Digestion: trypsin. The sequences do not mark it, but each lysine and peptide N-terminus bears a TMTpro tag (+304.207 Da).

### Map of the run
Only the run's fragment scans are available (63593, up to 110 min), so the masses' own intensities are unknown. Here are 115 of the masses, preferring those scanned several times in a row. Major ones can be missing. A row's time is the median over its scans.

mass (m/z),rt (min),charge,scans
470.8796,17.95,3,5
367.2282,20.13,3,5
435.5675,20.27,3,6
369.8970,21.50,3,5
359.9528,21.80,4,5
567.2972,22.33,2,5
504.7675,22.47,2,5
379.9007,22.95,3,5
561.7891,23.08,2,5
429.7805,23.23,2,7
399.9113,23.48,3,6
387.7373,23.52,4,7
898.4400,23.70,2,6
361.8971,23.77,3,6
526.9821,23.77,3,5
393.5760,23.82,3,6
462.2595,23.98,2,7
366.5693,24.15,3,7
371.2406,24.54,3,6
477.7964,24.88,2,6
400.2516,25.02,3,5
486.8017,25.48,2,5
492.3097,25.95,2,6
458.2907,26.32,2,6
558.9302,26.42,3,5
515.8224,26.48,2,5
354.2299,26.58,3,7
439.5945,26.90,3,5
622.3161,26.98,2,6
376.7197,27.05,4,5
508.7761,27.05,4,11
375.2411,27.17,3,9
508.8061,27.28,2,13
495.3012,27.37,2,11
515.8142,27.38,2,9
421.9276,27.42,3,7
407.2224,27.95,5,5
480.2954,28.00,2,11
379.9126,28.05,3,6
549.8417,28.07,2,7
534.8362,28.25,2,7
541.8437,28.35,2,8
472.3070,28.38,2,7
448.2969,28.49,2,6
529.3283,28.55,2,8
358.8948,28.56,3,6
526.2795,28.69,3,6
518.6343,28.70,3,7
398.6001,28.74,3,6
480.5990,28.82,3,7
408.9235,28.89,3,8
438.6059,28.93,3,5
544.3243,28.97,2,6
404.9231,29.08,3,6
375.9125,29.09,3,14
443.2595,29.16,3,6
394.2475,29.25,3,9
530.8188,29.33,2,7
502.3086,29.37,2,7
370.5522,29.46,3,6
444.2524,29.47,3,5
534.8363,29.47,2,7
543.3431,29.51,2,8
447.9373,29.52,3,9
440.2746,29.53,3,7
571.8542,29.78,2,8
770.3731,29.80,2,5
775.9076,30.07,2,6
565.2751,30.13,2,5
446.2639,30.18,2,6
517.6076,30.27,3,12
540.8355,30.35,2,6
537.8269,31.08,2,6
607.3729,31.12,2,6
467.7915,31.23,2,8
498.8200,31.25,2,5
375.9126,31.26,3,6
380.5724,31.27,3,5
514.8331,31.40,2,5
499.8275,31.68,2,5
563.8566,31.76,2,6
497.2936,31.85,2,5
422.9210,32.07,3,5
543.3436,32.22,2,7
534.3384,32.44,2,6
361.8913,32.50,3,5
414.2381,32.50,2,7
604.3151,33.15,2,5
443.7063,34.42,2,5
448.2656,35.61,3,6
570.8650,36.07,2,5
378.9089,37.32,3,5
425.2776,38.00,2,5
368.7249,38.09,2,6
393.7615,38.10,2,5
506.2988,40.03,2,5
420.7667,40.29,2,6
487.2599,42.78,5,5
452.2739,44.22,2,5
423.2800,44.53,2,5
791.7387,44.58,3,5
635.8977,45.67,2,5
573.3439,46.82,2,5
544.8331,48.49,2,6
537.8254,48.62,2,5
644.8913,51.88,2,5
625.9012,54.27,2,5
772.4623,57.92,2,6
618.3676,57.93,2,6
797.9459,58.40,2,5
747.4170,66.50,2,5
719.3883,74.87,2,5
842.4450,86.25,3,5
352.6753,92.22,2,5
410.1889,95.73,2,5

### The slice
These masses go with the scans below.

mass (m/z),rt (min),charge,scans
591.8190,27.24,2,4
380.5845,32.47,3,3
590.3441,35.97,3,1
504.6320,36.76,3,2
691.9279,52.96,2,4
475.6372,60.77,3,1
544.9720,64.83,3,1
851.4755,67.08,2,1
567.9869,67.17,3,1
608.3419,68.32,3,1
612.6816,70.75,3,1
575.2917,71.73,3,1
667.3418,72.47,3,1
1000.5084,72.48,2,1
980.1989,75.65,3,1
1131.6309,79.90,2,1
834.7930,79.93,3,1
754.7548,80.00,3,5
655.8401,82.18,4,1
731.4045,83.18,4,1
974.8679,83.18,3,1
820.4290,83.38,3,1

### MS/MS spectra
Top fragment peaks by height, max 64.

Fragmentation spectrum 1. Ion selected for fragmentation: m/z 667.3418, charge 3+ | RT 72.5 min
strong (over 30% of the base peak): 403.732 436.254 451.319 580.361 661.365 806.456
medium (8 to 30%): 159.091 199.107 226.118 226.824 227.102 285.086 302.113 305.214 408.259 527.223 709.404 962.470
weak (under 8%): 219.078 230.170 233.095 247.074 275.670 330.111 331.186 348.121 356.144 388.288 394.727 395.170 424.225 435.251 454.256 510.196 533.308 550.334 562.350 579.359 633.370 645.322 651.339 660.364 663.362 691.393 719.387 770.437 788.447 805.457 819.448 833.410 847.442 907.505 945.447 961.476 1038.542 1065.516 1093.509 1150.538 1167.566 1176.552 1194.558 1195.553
Fragment annotation:
ion	m/z
immonium W	159.091
internal TP	199.107
internal DM-CO	219.078
internal PQ	226.118
internal PE	227.102
internal MT	233.095
internal DM	247.074
internal WD	302.113
whole tag	305.214
internal DMT-H2O	330.111
internal DMT	348.121
internal PEE	356.144
y4-H2O^2	394.727
y4^2	403.732
a1	408.259
b1	436.254
y1	451.319
y5^2	454.256
internal PQWD	527.223
b2	533.308
y2-H2O	562.350
y2	580.361
a3	633.370
b3	661.365
y3-H2O	691.393
y3	709.404
y4-H2O	788.447
y4	806.456
a4	819.448
b4	847.442
y5	907.505
b5-NH3	945.447
b5	962.470
y6	1038.542
a6	1065.516
b6	1093.509
b7-H2O	1176.552
b7	1194.558
b7+i	1195.553
Interpretation: MPQWDMTPEEK (confidence 99%)

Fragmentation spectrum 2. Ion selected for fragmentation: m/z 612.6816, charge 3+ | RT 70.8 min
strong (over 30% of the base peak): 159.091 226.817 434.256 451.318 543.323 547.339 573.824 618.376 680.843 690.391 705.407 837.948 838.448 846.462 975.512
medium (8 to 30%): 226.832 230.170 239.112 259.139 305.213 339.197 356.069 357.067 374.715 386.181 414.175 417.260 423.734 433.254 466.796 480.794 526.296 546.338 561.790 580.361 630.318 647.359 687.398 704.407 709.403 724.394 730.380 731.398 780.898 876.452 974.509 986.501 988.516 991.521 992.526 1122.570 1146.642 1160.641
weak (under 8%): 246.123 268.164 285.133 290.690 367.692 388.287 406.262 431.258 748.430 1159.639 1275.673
Fragment annotation:
ion	m/z
y2-NH3	259.139
internal PGL	268.164
whole tag	305.213
b3^2	339.197
b4^2	374.715
b1	406.262
b5^2	431.258
b6^2	480.794
y5-NH3	526.296
y5	543.323
b8^2	573.824
b9^2	647.359
y6	690.391
b11^2	724.394
b4-NH3	731.398
b4	748.430
y8	876.452
y9	975.512
b8	1146.642
y11	1159.639
Interpretation: TRDALVADFPGLTR (confidence 99%)
Likely co-fragmented peptide: ELASWTVTHFEHEEK [z=4] - y1 451.318, b2 547.339, y2 580.361, b3 618.376, b4 705.407, y3 709.403, y4 846.462, y6 1122.570

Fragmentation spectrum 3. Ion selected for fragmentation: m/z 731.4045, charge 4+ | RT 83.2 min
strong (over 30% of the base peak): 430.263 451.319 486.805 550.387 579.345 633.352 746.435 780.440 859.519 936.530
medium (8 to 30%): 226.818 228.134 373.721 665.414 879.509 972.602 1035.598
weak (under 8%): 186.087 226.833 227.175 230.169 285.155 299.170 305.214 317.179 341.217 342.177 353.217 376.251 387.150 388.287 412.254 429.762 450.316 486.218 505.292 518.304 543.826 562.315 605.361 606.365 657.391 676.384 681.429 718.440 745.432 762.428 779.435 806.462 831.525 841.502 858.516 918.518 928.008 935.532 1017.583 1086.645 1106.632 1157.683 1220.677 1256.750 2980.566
Fragment annotation:
ion	m/z
whole tag	305.214
y3^2	341.217
y1	451.319
y2	550.387
b3	676.384
y3	681.429
b8^2	806.462
b5	918.518
b10^2	928.008
Interpretation: EIELENKFENMGAQMVK (confidence 90%)
Likely co-fragmented peptide: AEGALLINAVGVDDVK [z=3] - b2 505.292, b3 562.315, b4 633.352, y3 665.414, b5 746.435, y4 780.440, b6 859.519, y5 879.509, y6 936.530, b7 972.602, y7 1035.598, b8 1086.645, y8 1106.632, b9 1157.683, y9 1220.677, b10 1256.750

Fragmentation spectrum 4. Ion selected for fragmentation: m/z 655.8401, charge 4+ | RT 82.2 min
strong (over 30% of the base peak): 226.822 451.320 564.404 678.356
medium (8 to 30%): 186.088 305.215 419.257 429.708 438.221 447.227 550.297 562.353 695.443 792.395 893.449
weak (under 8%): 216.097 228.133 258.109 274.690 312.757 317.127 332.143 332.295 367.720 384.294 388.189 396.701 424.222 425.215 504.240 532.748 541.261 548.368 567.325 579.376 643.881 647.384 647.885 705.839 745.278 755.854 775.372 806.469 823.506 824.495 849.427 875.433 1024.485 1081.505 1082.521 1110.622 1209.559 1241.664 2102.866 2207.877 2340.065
Fragment annotation:
ion	m/z
internal GQ	186.088
internal NT	216.097
internal QV	228.133
internal EQ	258.109
whole tag	305.215
internal MGQ	317.127
b1	419.257
y1	451.320
b2	550.297
y2	564.404
b3	678.356
y3	695.443
b4-NH3	775.372
b4	792.395
y4-NH3	806.469
y4	823.506
b5-H2O	875.433
b5	893.449
b6	1024.485
b7	1081.505
y7	1110.622
b8	1209.559
Interpretation: NMQNTMGQVTTSAEQMLK (confidence 99%)

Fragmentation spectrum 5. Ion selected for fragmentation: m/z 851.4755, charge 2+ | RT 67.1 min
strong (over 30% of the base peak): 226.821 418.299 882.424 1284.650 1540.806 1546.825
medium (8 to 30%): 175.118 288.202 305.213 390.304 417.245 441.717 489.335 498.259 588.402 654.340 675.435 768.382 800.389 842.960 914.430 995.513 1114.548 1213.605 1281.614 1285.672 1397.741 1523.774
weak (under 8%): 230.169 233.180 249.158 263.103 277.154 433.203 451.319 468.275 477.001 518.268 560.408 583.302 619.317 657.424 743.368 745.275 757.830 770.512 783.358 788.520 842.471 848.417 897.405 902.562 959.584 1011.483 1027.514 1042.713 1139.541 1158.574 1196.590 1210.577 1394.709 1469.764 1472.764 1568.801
Fragment annotation:
ion	m/z
y1	175.118
y2	288.202
whole tag	305.213
a1	390.304
y3	417.245
b1	418.299
b2	489.335
a3	560.408
b3	588.402
b4-H2O	657.424
b4	675.435
y6	743.368
b5-H2O	770.512
y7-NH3	783.358
b5	788.520
y7	800.389
prec-H2O^2	842.471
prec-NH3^2	842.960
y8-NH3	897.405
b6	902.562
y8	914.430
b7	959.584
y9	1027.514
y10	1114.548
y11-NH3	1196.590
y11	1213.605
y12	1284.650
Interpretation: LAVSLNGPNDEIR (confidence 99%)

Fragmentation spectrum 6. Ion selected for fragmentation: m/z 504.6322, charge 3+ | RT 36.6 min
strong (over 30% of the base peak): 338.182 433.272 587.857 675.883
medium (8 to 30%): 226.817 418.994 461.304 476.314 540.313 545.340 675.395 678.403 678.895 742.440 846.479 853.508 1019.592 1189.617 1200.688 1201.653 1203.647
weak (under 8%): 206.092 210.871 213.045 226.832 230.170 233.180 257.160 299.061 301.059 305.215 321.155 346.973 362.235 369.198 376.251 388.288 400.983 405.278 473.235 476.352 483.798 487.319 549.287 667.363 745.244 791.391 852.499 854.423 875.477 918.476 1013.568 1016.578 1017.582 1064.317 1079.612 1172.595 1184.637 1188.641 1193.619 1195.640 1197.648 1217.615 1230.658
Fragment annotation:
ion	m/z
whole tag	305.215
y2-NH3	321.155
y2	338.182
b1	362.235
a2	405.278
b2	433.272
y6^2	540.313
b6^2	587.857
internal PPKD	742.440
y6	1079.612
Interpretation: GAPPKDYR (confidence 75%)

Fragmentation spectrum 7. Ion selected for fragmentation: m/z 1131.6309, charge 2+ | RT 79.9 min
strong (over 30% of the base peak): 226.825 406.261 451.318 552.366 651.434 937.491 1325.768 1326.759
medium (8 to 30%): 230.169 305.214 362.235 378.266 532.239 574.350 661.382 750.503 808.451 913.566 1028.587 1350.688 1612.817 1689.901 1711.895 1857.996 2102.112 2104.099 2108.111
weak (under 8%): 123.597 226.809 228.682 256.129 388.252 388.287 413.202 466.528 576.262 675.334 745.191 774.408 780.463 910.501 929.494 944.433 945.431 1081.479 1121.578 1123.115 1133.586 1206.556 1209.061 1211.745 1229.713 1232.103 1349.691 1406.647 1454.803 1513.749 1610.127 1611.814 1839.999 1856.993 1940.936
Fragment annotation:
ion	m/z
internal PAS	256.129
whole tag	305.214
a1	378.266
b1	406.261
internal PSID	413.202
y1	451.318
internal PASFE	532.239
y2	552.366
b3	574.350
internal PSIDY	576.262
y3	651.434
b4	661.382
internal PSIDYV	675.334
y4	750.503
b5	808.451
y5	913.566
b6	937.491
y6	1028.587
b8	1121.578
prec-NH3^2	1123.115
y9	1325.768
b10	1349.691
b10+i	1350.688
y10	1454.803
b12	1611.814
b12+i	1612.817
y14	1856.993
Interpretation: TPASFEPSIDYVVTK (confidence 99%)

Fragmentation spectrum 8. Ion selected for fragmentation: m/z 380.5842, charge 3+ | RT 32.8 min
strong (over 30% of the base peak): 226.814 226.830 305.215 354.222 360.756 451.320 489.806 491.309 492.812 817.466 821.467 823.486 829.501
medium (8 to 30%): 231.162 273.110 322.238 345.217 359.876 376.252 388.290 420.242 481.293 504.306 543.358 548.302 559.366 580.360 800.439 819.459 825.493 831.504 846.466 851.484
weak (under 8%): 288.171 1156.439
Fragment annotation: no assignments
Interpretation: unidentified

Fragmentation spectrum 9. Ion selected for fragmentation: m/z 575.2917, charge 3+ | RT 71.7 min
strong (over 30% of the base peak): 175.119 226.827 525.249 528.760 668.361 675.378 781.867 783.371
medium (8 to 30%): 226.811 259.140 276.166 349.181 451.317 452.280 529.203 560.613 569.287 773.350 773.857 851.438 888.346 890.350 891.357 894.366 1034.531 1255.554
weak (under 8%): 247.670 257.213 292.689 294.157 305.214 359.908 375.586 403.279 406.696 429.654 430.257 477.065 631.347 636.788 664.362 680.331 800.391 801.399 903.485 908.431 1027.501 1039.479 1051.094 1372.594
Fragment annotation:
ion	m/z
y1	175.119
y2-NH3	259.140
y2	276.166
whole tag	305.214
y7^2	406.696
b1	452.280
y9^2	528.760
prec-H2O^3	569.287
y11^2	636.788
b3	668.361
y6	675.378
y8-NH3	908.431
y9-NH3	1039.479
y11-NH3	1255.554
Interpretation: FTDMIDGQTITR with a sodium ion in place of a proton (+21.982 Da) (unlocalised) (confidence 90%)

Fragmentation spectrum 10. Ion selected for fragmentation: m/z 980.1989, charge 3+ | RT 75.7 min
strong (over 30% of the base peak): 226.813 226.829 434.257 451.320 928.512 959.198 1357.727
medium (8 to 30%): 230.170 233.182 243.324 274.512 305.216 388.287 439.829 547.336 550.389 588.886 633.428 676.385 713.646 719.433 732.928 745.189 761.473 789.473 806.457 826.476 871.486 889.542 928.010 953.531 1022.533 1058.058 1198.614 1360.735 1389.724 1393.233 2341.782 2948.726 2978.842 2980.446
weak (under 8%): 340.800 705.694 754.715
Against scan 3, this peptide measures about 15.99 Da heavier. Shared peaks include that scan's b3, b8^2, b10^2, y1 and y2.
Fragment annotation:
ion	m/z
whole tag	305.216
b1	434.257
y1	451.320
b2	547.336
y2	550.389
y3-CH4SO	633.428
b3	676.385
b7^2	732.928
a4	761.473
b4	789.473
b8^2	806.457
y6-CH4SO	889.542
b10^2	928.010
b10^2+i	928.512
y6	953.531
y8	1198.614
Interpretation: EIELENKFENMGAQM[Oxidation]VK (confidence 98%)

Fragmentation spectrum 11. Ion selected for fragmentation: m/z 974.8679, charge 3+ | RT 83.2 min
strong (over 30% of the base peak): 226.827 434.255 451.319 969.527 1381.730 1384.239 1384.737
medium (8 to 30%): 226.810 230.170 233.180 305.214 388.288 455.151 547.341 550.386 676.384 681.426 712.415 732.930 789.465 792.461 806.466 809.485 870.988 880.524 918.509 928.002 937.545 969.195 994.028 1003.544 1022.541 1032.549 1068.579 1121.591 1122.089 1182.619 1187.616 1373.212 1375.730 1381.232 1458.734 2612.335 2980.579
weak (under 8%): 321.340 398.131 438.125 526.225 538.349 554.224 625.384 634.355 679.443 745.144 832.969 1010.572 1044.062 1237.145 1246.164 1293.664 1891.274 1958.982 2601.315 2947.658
Same neutral mass as scan 3, at another charge and at about the same time. Shared peaks include that scan's b3, b5, b8^2, b10^2, y1, y2 and y3.
Fragment annotation:
ion	m/z
whole tag	305.214
b1	434.255
y1	451.319
b2	547.341
y2	550.386
b3	676.384
y3	681.426
b7^2	732.930
b4	789.465
y4-NH3	792.461
b8^2	806.466
y4	809.485
b9^2	870.988
y5	880.524
b5	918.509
b10^2	928.002
y6	937.545
prec-NH3^3	969.195
prec-NH3^3+i	969.527
y12-H2O^2	994.028
b6	1032.549
y7	1068.579
b14^2	1121.591
b14^2+i	1122.089
y8	1182.619
y9-H2O	1293.664
y10	1458.734
Interpretation: EIELENKFENMGAQMVK (confidence 99%)

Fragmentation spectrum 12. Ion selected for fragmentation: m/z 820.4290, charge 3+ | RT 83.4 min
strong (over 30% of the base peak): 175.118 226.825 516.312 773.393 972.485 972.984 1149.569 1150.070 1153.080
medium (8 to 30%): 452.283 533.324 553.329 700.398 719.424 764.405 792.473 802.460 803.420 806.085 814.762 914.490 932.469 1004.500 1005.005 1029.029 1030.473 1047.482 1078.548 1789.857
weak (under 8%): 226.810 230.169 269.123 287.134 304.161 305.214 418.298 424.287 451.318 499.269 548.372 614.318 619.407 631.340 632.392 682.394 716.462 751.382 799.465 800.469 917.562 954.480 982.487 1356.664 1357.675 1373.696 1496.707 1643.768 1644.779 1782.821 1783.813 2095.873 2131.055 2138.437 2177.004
Fragment annotation:
ion	m/z
y1	175.118
y2-NH3	287.134
y2	304.161
whole tag	305.214
a1	424.287
b1	452.283
y4	516.312
b2	553.329
y5-NH3	614.318
y5	631.340
b3-H2O	682.394
b3	700.398
b11^2	764.405
y14^2	773.393
b4	799.465
y7	803.420
b5	914.490
y8	932.469
b15^2	972.485
b15^2+i	972.984
y18^2	1004.500
y18^2+i	1005.005
b16^2	1029.029
y9-NH3	1030.473
y9	1047.482
b17^2	1078.548
y12-NH3	1356.664
y12-NH3+i	1357.675
y12	1373.696
y15-NH3	1643.768
y15-NH3+i	1644.779
Interpretation: FTFVDTAGLRDEATDLVER (confidence 99%)

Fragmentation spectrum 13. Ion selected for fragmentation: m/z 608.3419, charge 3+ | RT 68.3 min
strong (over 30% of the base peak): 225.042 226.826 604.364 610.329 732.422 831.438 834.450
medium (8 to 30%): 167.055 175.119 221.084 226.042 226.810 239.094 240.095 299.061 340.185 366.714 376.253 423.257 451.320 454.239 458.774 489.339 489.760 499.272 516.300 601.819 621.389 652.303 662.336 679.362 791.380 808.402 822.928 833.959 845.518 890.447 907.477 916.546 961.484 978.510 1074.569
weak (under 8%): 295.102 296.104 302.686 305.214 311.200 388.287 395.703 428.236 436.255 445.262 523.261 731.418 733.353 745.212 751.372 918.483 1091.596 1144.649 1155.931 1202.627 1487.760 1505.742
Fragment annotation:
ion	m/z
y1	175.119
whole tag	305.214
y6^2	340.185
b1	376.253
y7-H2O^2	395.703
y4-NH3	428.236
y4	445.262
y8^2	454.239
b2	489.339
y9^2	489.760
y5-NH3	499.272
y5	516.300
y11-NH3^2	601.819
b3	604.364
y11^2	610.329
y6-NH3	662.336
y6	679.362
b4	732.422
y7-NH3	791.380
y7	808.402
y8-NH3	890.447
y8	907.477
b6	916.546
y9-NH3	961.484
y9	978.510
y10-NH3	1074.569
y10	1091.596
b8	1144.649
y11-NH3	1202.627
Interpretation: ALDQLAVEYAGGRR (confidence 99%)

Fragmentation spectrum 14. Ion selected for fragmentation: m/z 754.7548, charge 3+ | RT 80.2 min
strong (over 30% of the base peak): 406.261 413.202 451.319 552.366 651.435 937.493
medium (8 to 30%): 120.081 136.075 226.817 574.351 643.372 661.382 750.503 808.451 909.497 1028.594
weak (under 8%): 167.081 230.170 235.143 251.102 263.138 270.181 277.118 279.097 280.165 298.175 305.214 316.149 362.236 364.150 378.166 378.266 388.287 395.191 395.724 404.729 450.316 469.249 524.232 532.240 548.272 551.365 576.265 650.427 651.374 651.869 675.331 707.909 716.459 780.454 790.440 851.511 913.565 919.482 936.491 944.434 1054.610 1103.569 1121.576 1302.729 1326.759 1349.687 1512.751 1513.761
Same neutral mass as scan 7, in a different charge state and at about the same time. The peaks in common include that scan's b8, b10, y1, y2, y3, y4, y5 and y6.
Fragment annotation:
ion	m/z
immonium F	120.081
immonium Y	136.075
internal YV-CO	235.143
internal DY-CO	251.102
internal YV	263.138
internal FE	277.118
internal DY	279.097
internal PSI-H2O	280.165
internal PSI	298.175
whole tag	305.214
internal SID	316.149
internal SFE	364.150
internal DYV	378.166
a1	378.266
b1	406.261
internal PSID	413.202
y1	451.319
internal PASFE	532.240
y2	552.366
b3	574.351
internal PSIDY	576.265
b4-H2O	643.372
y3	651.435
b4	661.382
internal PSIDYV	675.331
y4	750.503
a5	780.454
b5-H2O	790.440
b5	808.451
a6	909.497
y5	913.565
b6-H2O	919.482
b6	937.493
y6	1028.594
b8-H2O	1103.569
b8	1121.576
b10	1349.687
b11	1512.751
b11+i	1513.761
Interpretation: TPASFEPSIDYVVTK (confidence 99%)

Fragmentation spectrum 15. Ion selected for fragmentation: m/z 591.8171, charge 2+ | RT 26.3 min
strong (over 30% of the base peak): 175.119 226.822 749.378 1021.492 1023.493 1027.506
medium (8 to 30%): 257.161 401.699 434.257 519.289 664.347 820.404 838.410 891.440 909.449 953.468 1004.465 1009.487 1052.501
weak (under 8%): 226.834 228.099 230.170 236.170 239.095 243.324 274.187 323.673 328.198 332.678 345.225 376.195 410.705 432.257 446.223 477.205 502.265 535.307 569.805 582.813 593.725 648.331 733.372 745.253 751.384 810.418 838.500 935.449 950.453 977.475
Fragment annotation:
ion	m/z
y1	175.119
y2-NH3	257.161
y2	274.187
y3-NH3	328.198
y3	345.225
y4	432.257
b1	434.257
y5-NH3	502.265
y5	519.289
b2	535.307
prec-H2O^2	582.813
y6	648.331
b3	664.347
b4-H2O	733.372
y7	749.378
b4	751.384
a5	810.418
b5-H2O	820.404
b5	838.410
b6-H2O	891.440
b6	909.449
Interpretation: ETESSAVR (confidence 99%)

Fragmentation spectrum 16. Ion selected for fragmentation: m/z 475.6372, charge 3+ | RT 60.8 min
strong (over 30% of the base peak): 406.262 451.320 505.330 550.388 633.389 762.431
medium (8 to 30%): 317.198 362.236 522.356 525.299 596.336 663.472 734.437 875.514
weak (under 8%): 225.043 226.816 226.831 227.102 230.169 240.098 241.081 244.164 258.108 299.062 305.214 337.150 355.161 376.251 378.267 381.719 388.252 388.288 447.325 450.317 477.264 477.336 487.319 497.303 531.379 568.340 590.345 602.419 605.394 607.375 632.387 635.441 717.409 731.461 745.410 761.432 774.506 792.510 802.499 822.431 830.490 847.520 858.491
Fragment annotation:
ion	m/z
internal QE-H2O	240.098
internal QE	258.108
whole tag	305.214
a1	378.267
y4-NH3^2	388.252
b1	406.262
y1	451.320
a2	477.336
b2-H2O	487.319
b2	505.330
y2	550.388
a3	605.394
b3	633.389
y3	663.472
a4	734.437
b4-NH3	745.410
b4	762.431
y4-H2O	774.506
y4	792.510
a5	847.520
b5-NH3	858.491
b5	875.514
Interpretation: TVQELVK (confidence 99%)

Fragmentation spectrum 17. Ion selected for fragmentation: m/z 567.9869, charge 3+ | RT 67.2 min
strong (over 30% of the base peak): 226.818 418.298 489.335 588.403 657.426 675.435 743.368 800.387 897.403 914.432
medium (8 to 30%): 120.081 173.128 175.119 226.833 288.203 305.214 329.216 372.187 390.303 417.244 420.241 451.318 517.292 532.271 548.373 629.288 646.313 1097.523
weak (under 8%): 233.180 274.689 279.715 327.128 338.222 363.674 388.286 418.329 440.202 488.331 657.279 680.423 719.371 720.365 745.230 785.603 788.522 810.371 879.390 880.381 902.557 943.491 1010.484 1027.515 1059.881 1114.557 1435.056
The same neutral mass as scan 5, in a different charge state and at about the same time. Shared peaks include that scan's y1, y2, y3, y6, y7, y8, y9 and y10.
Fragment annotation:
ion	m/z
y1	175.119
y2	288.203
whole tag	305.214
internal PND	327.128
y6-NH3^2	363.674
y6^2	372.187
a1	390.303
y3	417.244
b1	418.298
b2	489.335
y4	532.271
b3	588.403
y5-NH3	629.288
y5	646.313
b4-H2O	657.426
b4	675.435
y6	743.368
b5	788.522
y7	800.387
y8-NH3	897.403
b6	902.557
y8	914.432
y9-NH3	1010.484
y9	1027.515
y10-NH3	1097.523
y10	1114.557
Interpretation: LAVSLNGPNDEIR (confidence 99%)

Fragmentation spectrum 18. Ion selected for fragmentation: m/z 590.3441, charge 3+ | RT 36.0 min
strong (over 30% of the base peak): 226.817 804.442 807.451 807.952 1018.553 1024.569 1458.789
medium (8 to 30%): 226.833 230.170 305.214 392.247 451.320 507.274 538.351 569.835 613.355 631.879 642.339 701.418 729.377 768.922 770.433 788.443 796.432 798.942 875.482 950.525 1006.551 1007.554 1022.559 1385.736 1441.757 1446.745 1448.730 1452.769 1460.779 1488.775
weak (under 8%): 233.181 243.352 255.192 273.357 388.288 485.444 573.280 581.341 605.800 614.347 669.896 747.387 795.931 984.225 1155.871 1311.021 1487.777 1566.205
Fragment annotation:
ion	m/z
whole tag	305.214
b1	392.247
b2	507.274
b5^2	569.835
b6^2	613.355
y8^2	631.879
b7^2	669.896
Interpretation: SDKAQSLQQR (confidence 90%)

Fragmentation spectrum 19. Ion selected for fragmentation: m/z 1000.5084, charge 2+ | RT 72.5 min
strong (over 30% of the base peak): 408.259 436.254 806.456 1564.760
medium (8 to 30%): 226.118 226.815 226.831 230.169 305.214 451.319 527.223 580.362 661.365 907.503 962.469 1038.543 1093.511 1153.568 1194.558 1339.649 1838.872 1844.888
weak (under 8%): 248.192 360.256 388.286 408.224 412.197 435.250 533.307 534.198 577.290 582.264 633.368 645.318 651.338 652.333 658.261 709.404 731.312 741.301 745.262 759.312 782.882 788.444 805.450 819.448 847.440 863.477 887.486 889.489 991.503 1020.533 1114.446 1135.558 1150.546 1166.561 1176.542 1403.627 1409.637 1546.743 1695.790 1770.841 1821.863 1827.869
Same neutral mass as scan 1, in a different charge state and at about the same time. Recurring here: scan 1's b6, b7, y1, y2, y3, y4, y5 and y6.
Fragment annotation:
ion	m/z
internal PQ	226.118
whole tag	305.214
a1	408.259
internal PQW	412.197
b1	436.254
y1	451.319
internal PQWD	527.223
b2	533.307
internal WDMT	534.198
y7^2	577.290
y2	580.362
a3	633.368
internal PQWDM	658.261
b3	661.365
y3	709.404
internal PQWDMT	759.312
y10^2	782.882
y4-H2O	788.444
y4	806.456
a4	819.448
b4	847.440
y5-H2O	889.489
y5	907.503
b5	962.469
prec-H2O^2	991.503
y6-H2O	1020.533
y6	1038.543
b6	1093.511
y7-H2O	1135.558
y7	1153.568
a7	1166.561
b7-H2O	1176.542
b7	1194.558
y8	1339.649
b9-NH3	1403.627
y10-H2O	1546.743
y10	1564.760
Interpretation: MPQWDMTPEEK (confidence 99%)

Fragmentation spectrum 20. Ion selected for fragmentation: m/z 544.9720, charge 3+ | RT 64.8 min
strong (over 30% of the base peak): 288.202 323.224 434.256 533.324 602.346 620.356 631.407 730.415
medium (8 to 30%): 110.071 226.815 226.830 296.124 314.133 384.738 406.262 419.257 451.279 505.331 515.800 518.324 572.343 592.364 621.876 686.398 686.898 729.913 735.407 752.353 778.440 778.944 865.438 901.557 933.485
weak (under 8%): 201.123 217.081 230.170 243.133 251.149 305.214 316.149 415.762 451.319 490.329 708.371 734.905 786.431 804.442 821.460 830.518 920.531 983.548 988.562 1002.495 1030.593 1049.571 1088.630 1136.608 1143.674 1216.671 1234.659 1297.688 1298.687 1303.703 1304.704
Fragment annotation:
ion	m/z
immonium H	110.071
y2	288.202
whole tag	305.214
b4^2	384.738
b1	419.257
a2	490.329
b2	518.324
b3	631.407
y6	752.353
y7	865.438
y8	1002.495
Interpretation: NVLHLEYGDIR (confidence 99%)

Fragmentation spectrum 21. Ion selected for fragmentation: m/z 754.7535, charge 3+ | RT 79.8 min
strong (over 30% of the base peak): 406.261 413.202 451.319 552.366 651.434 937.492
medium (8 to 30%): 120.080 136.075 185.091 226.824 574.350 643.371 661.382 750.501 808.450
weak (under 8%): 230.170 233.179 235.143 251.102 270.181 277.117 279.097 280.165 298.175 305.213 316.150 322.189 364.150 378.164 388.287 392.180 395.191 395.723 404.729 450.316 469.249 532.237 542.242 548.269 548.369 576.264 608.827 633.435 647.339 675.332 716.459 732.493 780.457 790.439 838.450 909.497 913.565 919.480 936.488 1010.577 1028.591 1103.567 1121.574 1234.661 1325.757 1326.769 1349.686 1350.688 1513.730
The same precursor as scan 14 and at about the same time. Shared peaks include scan 14's b8, b10, y1, y2, y3, y4, y5 and y6.
Fragment annotation:
ion	m/z
immonium F	120.080
immonium Y	136.075
internal PS	185.091
internal DY-CO	251.102
internal FE	277.117
internal DY	279.097
internal PSI-H2O	280.165
internal PSI	298.175
whole tag	305.213
internal SID	316.150
internal SFE	364.150
internal DYV	378.164
internal IDY	392.180
b1	406.261
internal PSID	413.202
y1	451.319
internal PASFE	532.237
y2	552.366
b3	574.350
internal PSIDY	576.264
b4-H2O	643.371
y3	651.434
b4	661.382
internal PSIDYV	675.332
y4-H2O	732.493
y4	750.501
a5	780.457
b5-H2O	790.439
b5	808.450
a6	909.497
y5	913.565
b6-H2O	919.480
b6	937.492
y6-H2O	1010.577
y6	1028.591
b8-H2O	1103.567
b8	1121.574
b9	1234.661
y9	1325.757
y9+i	1326.769
b10	1349.686
b10+i	1350.688
Interpretation: TPASFEPSIDYVVTK (confidence 99%)

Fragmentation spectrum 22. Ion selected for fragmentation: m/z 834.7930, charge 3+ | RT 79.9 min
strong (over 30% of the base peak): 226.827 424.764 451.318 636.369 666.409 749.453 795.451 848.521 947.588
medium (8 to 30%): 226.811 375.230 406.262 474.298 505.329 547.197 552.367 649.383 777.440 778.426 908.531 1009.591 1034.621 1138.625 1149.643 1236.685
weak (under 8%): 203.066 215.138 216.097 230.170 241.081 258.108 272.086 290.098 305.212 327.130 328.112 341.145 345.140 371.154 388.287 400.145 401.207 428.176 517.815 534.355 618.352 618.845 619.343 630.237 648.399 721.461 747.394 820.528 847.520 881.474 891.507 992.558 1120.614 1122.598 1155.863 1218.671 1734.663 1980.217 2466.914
Fragment annotation:
ion	m/z
internal SD	203.066
internal TI	215.138
internal SQ	216.097
internal QE	258.108
internal SDS-H2O	272.086
internal SDS	290.098
whole tag	305.212
internal SQE-H2O	327.130
internal SQE	345.140
b1	406.262
y1	451.318
b2	505.329
y2-H2O	534.355
y2	552.367
b3-H2O	618.352
b3	636.369
y3-H2O	648.399
y3-NH3	649.383
y3	666.409
a4	721.461
b4	749.453
y4-H2O	777.440
y4-NH3	778.426
y4	795.451
a5	820.528
b5	848.521
y5-NH3	891.507
y5	908.531
b6	947.588
y6-NH3	992.558
y6	1009.591
b7	1034.621
y7-H2O	1120.614
y7	1138.625
b8	1149.643
b9-H2O	1218.671
b9	1236.685
Interpretation: TVMIVVSDSQETIENTK (confidence 99%)

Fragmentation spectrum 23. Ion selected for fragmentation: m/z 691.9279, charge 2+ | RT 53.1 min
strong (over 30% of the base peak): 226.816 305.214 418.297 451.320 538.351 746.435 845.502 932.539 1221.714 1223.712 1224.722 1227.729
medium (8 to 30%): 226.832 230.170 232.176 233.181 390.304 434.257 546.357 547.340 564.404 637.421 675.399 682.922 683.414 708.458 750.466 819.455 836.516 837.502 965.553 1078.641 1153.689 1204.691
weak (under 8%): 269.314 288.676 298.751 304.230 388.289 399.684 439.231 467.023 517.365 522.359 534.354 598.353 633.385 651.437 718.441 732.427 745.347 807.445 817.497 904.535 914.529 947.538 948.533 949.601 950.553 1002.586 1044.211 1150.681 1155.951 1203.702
Fragment annotation:
ion	m/z
whole tag	305.214
a1	390.304
b1	418.297
y1	451.320
y2	538.351
b2	547.340
y3	637.421
b3	675.399
prec-H2O^2	682.922
prec-NH3^2	683.414
y4	708.458
a4	718.441
b4	746.435
y5	836.516
b5	845.502
a6	904.535
b6-H2O	914.529
b6	932.539
y6-H2O	947.538
y6-NH3	948.533
y6	965.553
Interpretation: LQ[Deamidated]QAVSK (confidence 50%); or LQQ[Deamidated]AVSK (confidence 50%)

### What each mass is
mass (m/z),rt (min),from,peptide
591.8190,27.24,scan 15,ETESSAVR
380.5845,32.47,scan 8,not assigned
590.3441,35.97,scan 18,SDKAQSLQQR
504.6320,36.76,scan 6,GAPPKDYR (uncertain)
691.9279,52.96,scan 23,LQ[Deamidated]QAVSK (site uncertain)
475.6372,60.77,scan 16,TVQELVK
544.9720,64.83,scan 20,NVLHLEYGDIR
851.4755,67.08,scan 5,LAVSLNGPNDEIR
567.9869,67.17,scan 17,LAVSLNGPNDEIR
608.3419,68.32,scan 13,ALDQLAVEYAGGRR
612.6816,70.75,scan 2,TRDALVADFPGLTR
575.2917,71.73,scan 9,"FTDMIDGQTITR, carrying a sodium ion in place of a proton (+21.982 Da) at an undetermined site"
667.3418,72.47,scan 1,MPQWDMTPEEK
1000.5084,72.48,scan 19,MPQWDMTPEEK
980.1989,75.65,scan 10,EIELENKFENMGAQM[Oxidation]VK
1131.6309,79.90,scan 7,TPASFEPSIDYVVTK
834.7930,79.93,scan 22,TVMIVVSDSQETIENTK
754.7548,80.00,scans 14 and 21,TPASFEPSIDYVVTK
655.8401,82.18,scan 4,NMQNTMGQVTTSAEQMLK
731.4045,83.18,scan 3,EIELENKFENMGAQMVK
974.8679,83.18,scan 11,EIELENKFENMGAQMVK
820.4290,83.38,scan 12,FTFVDTAGLRDEATDLVER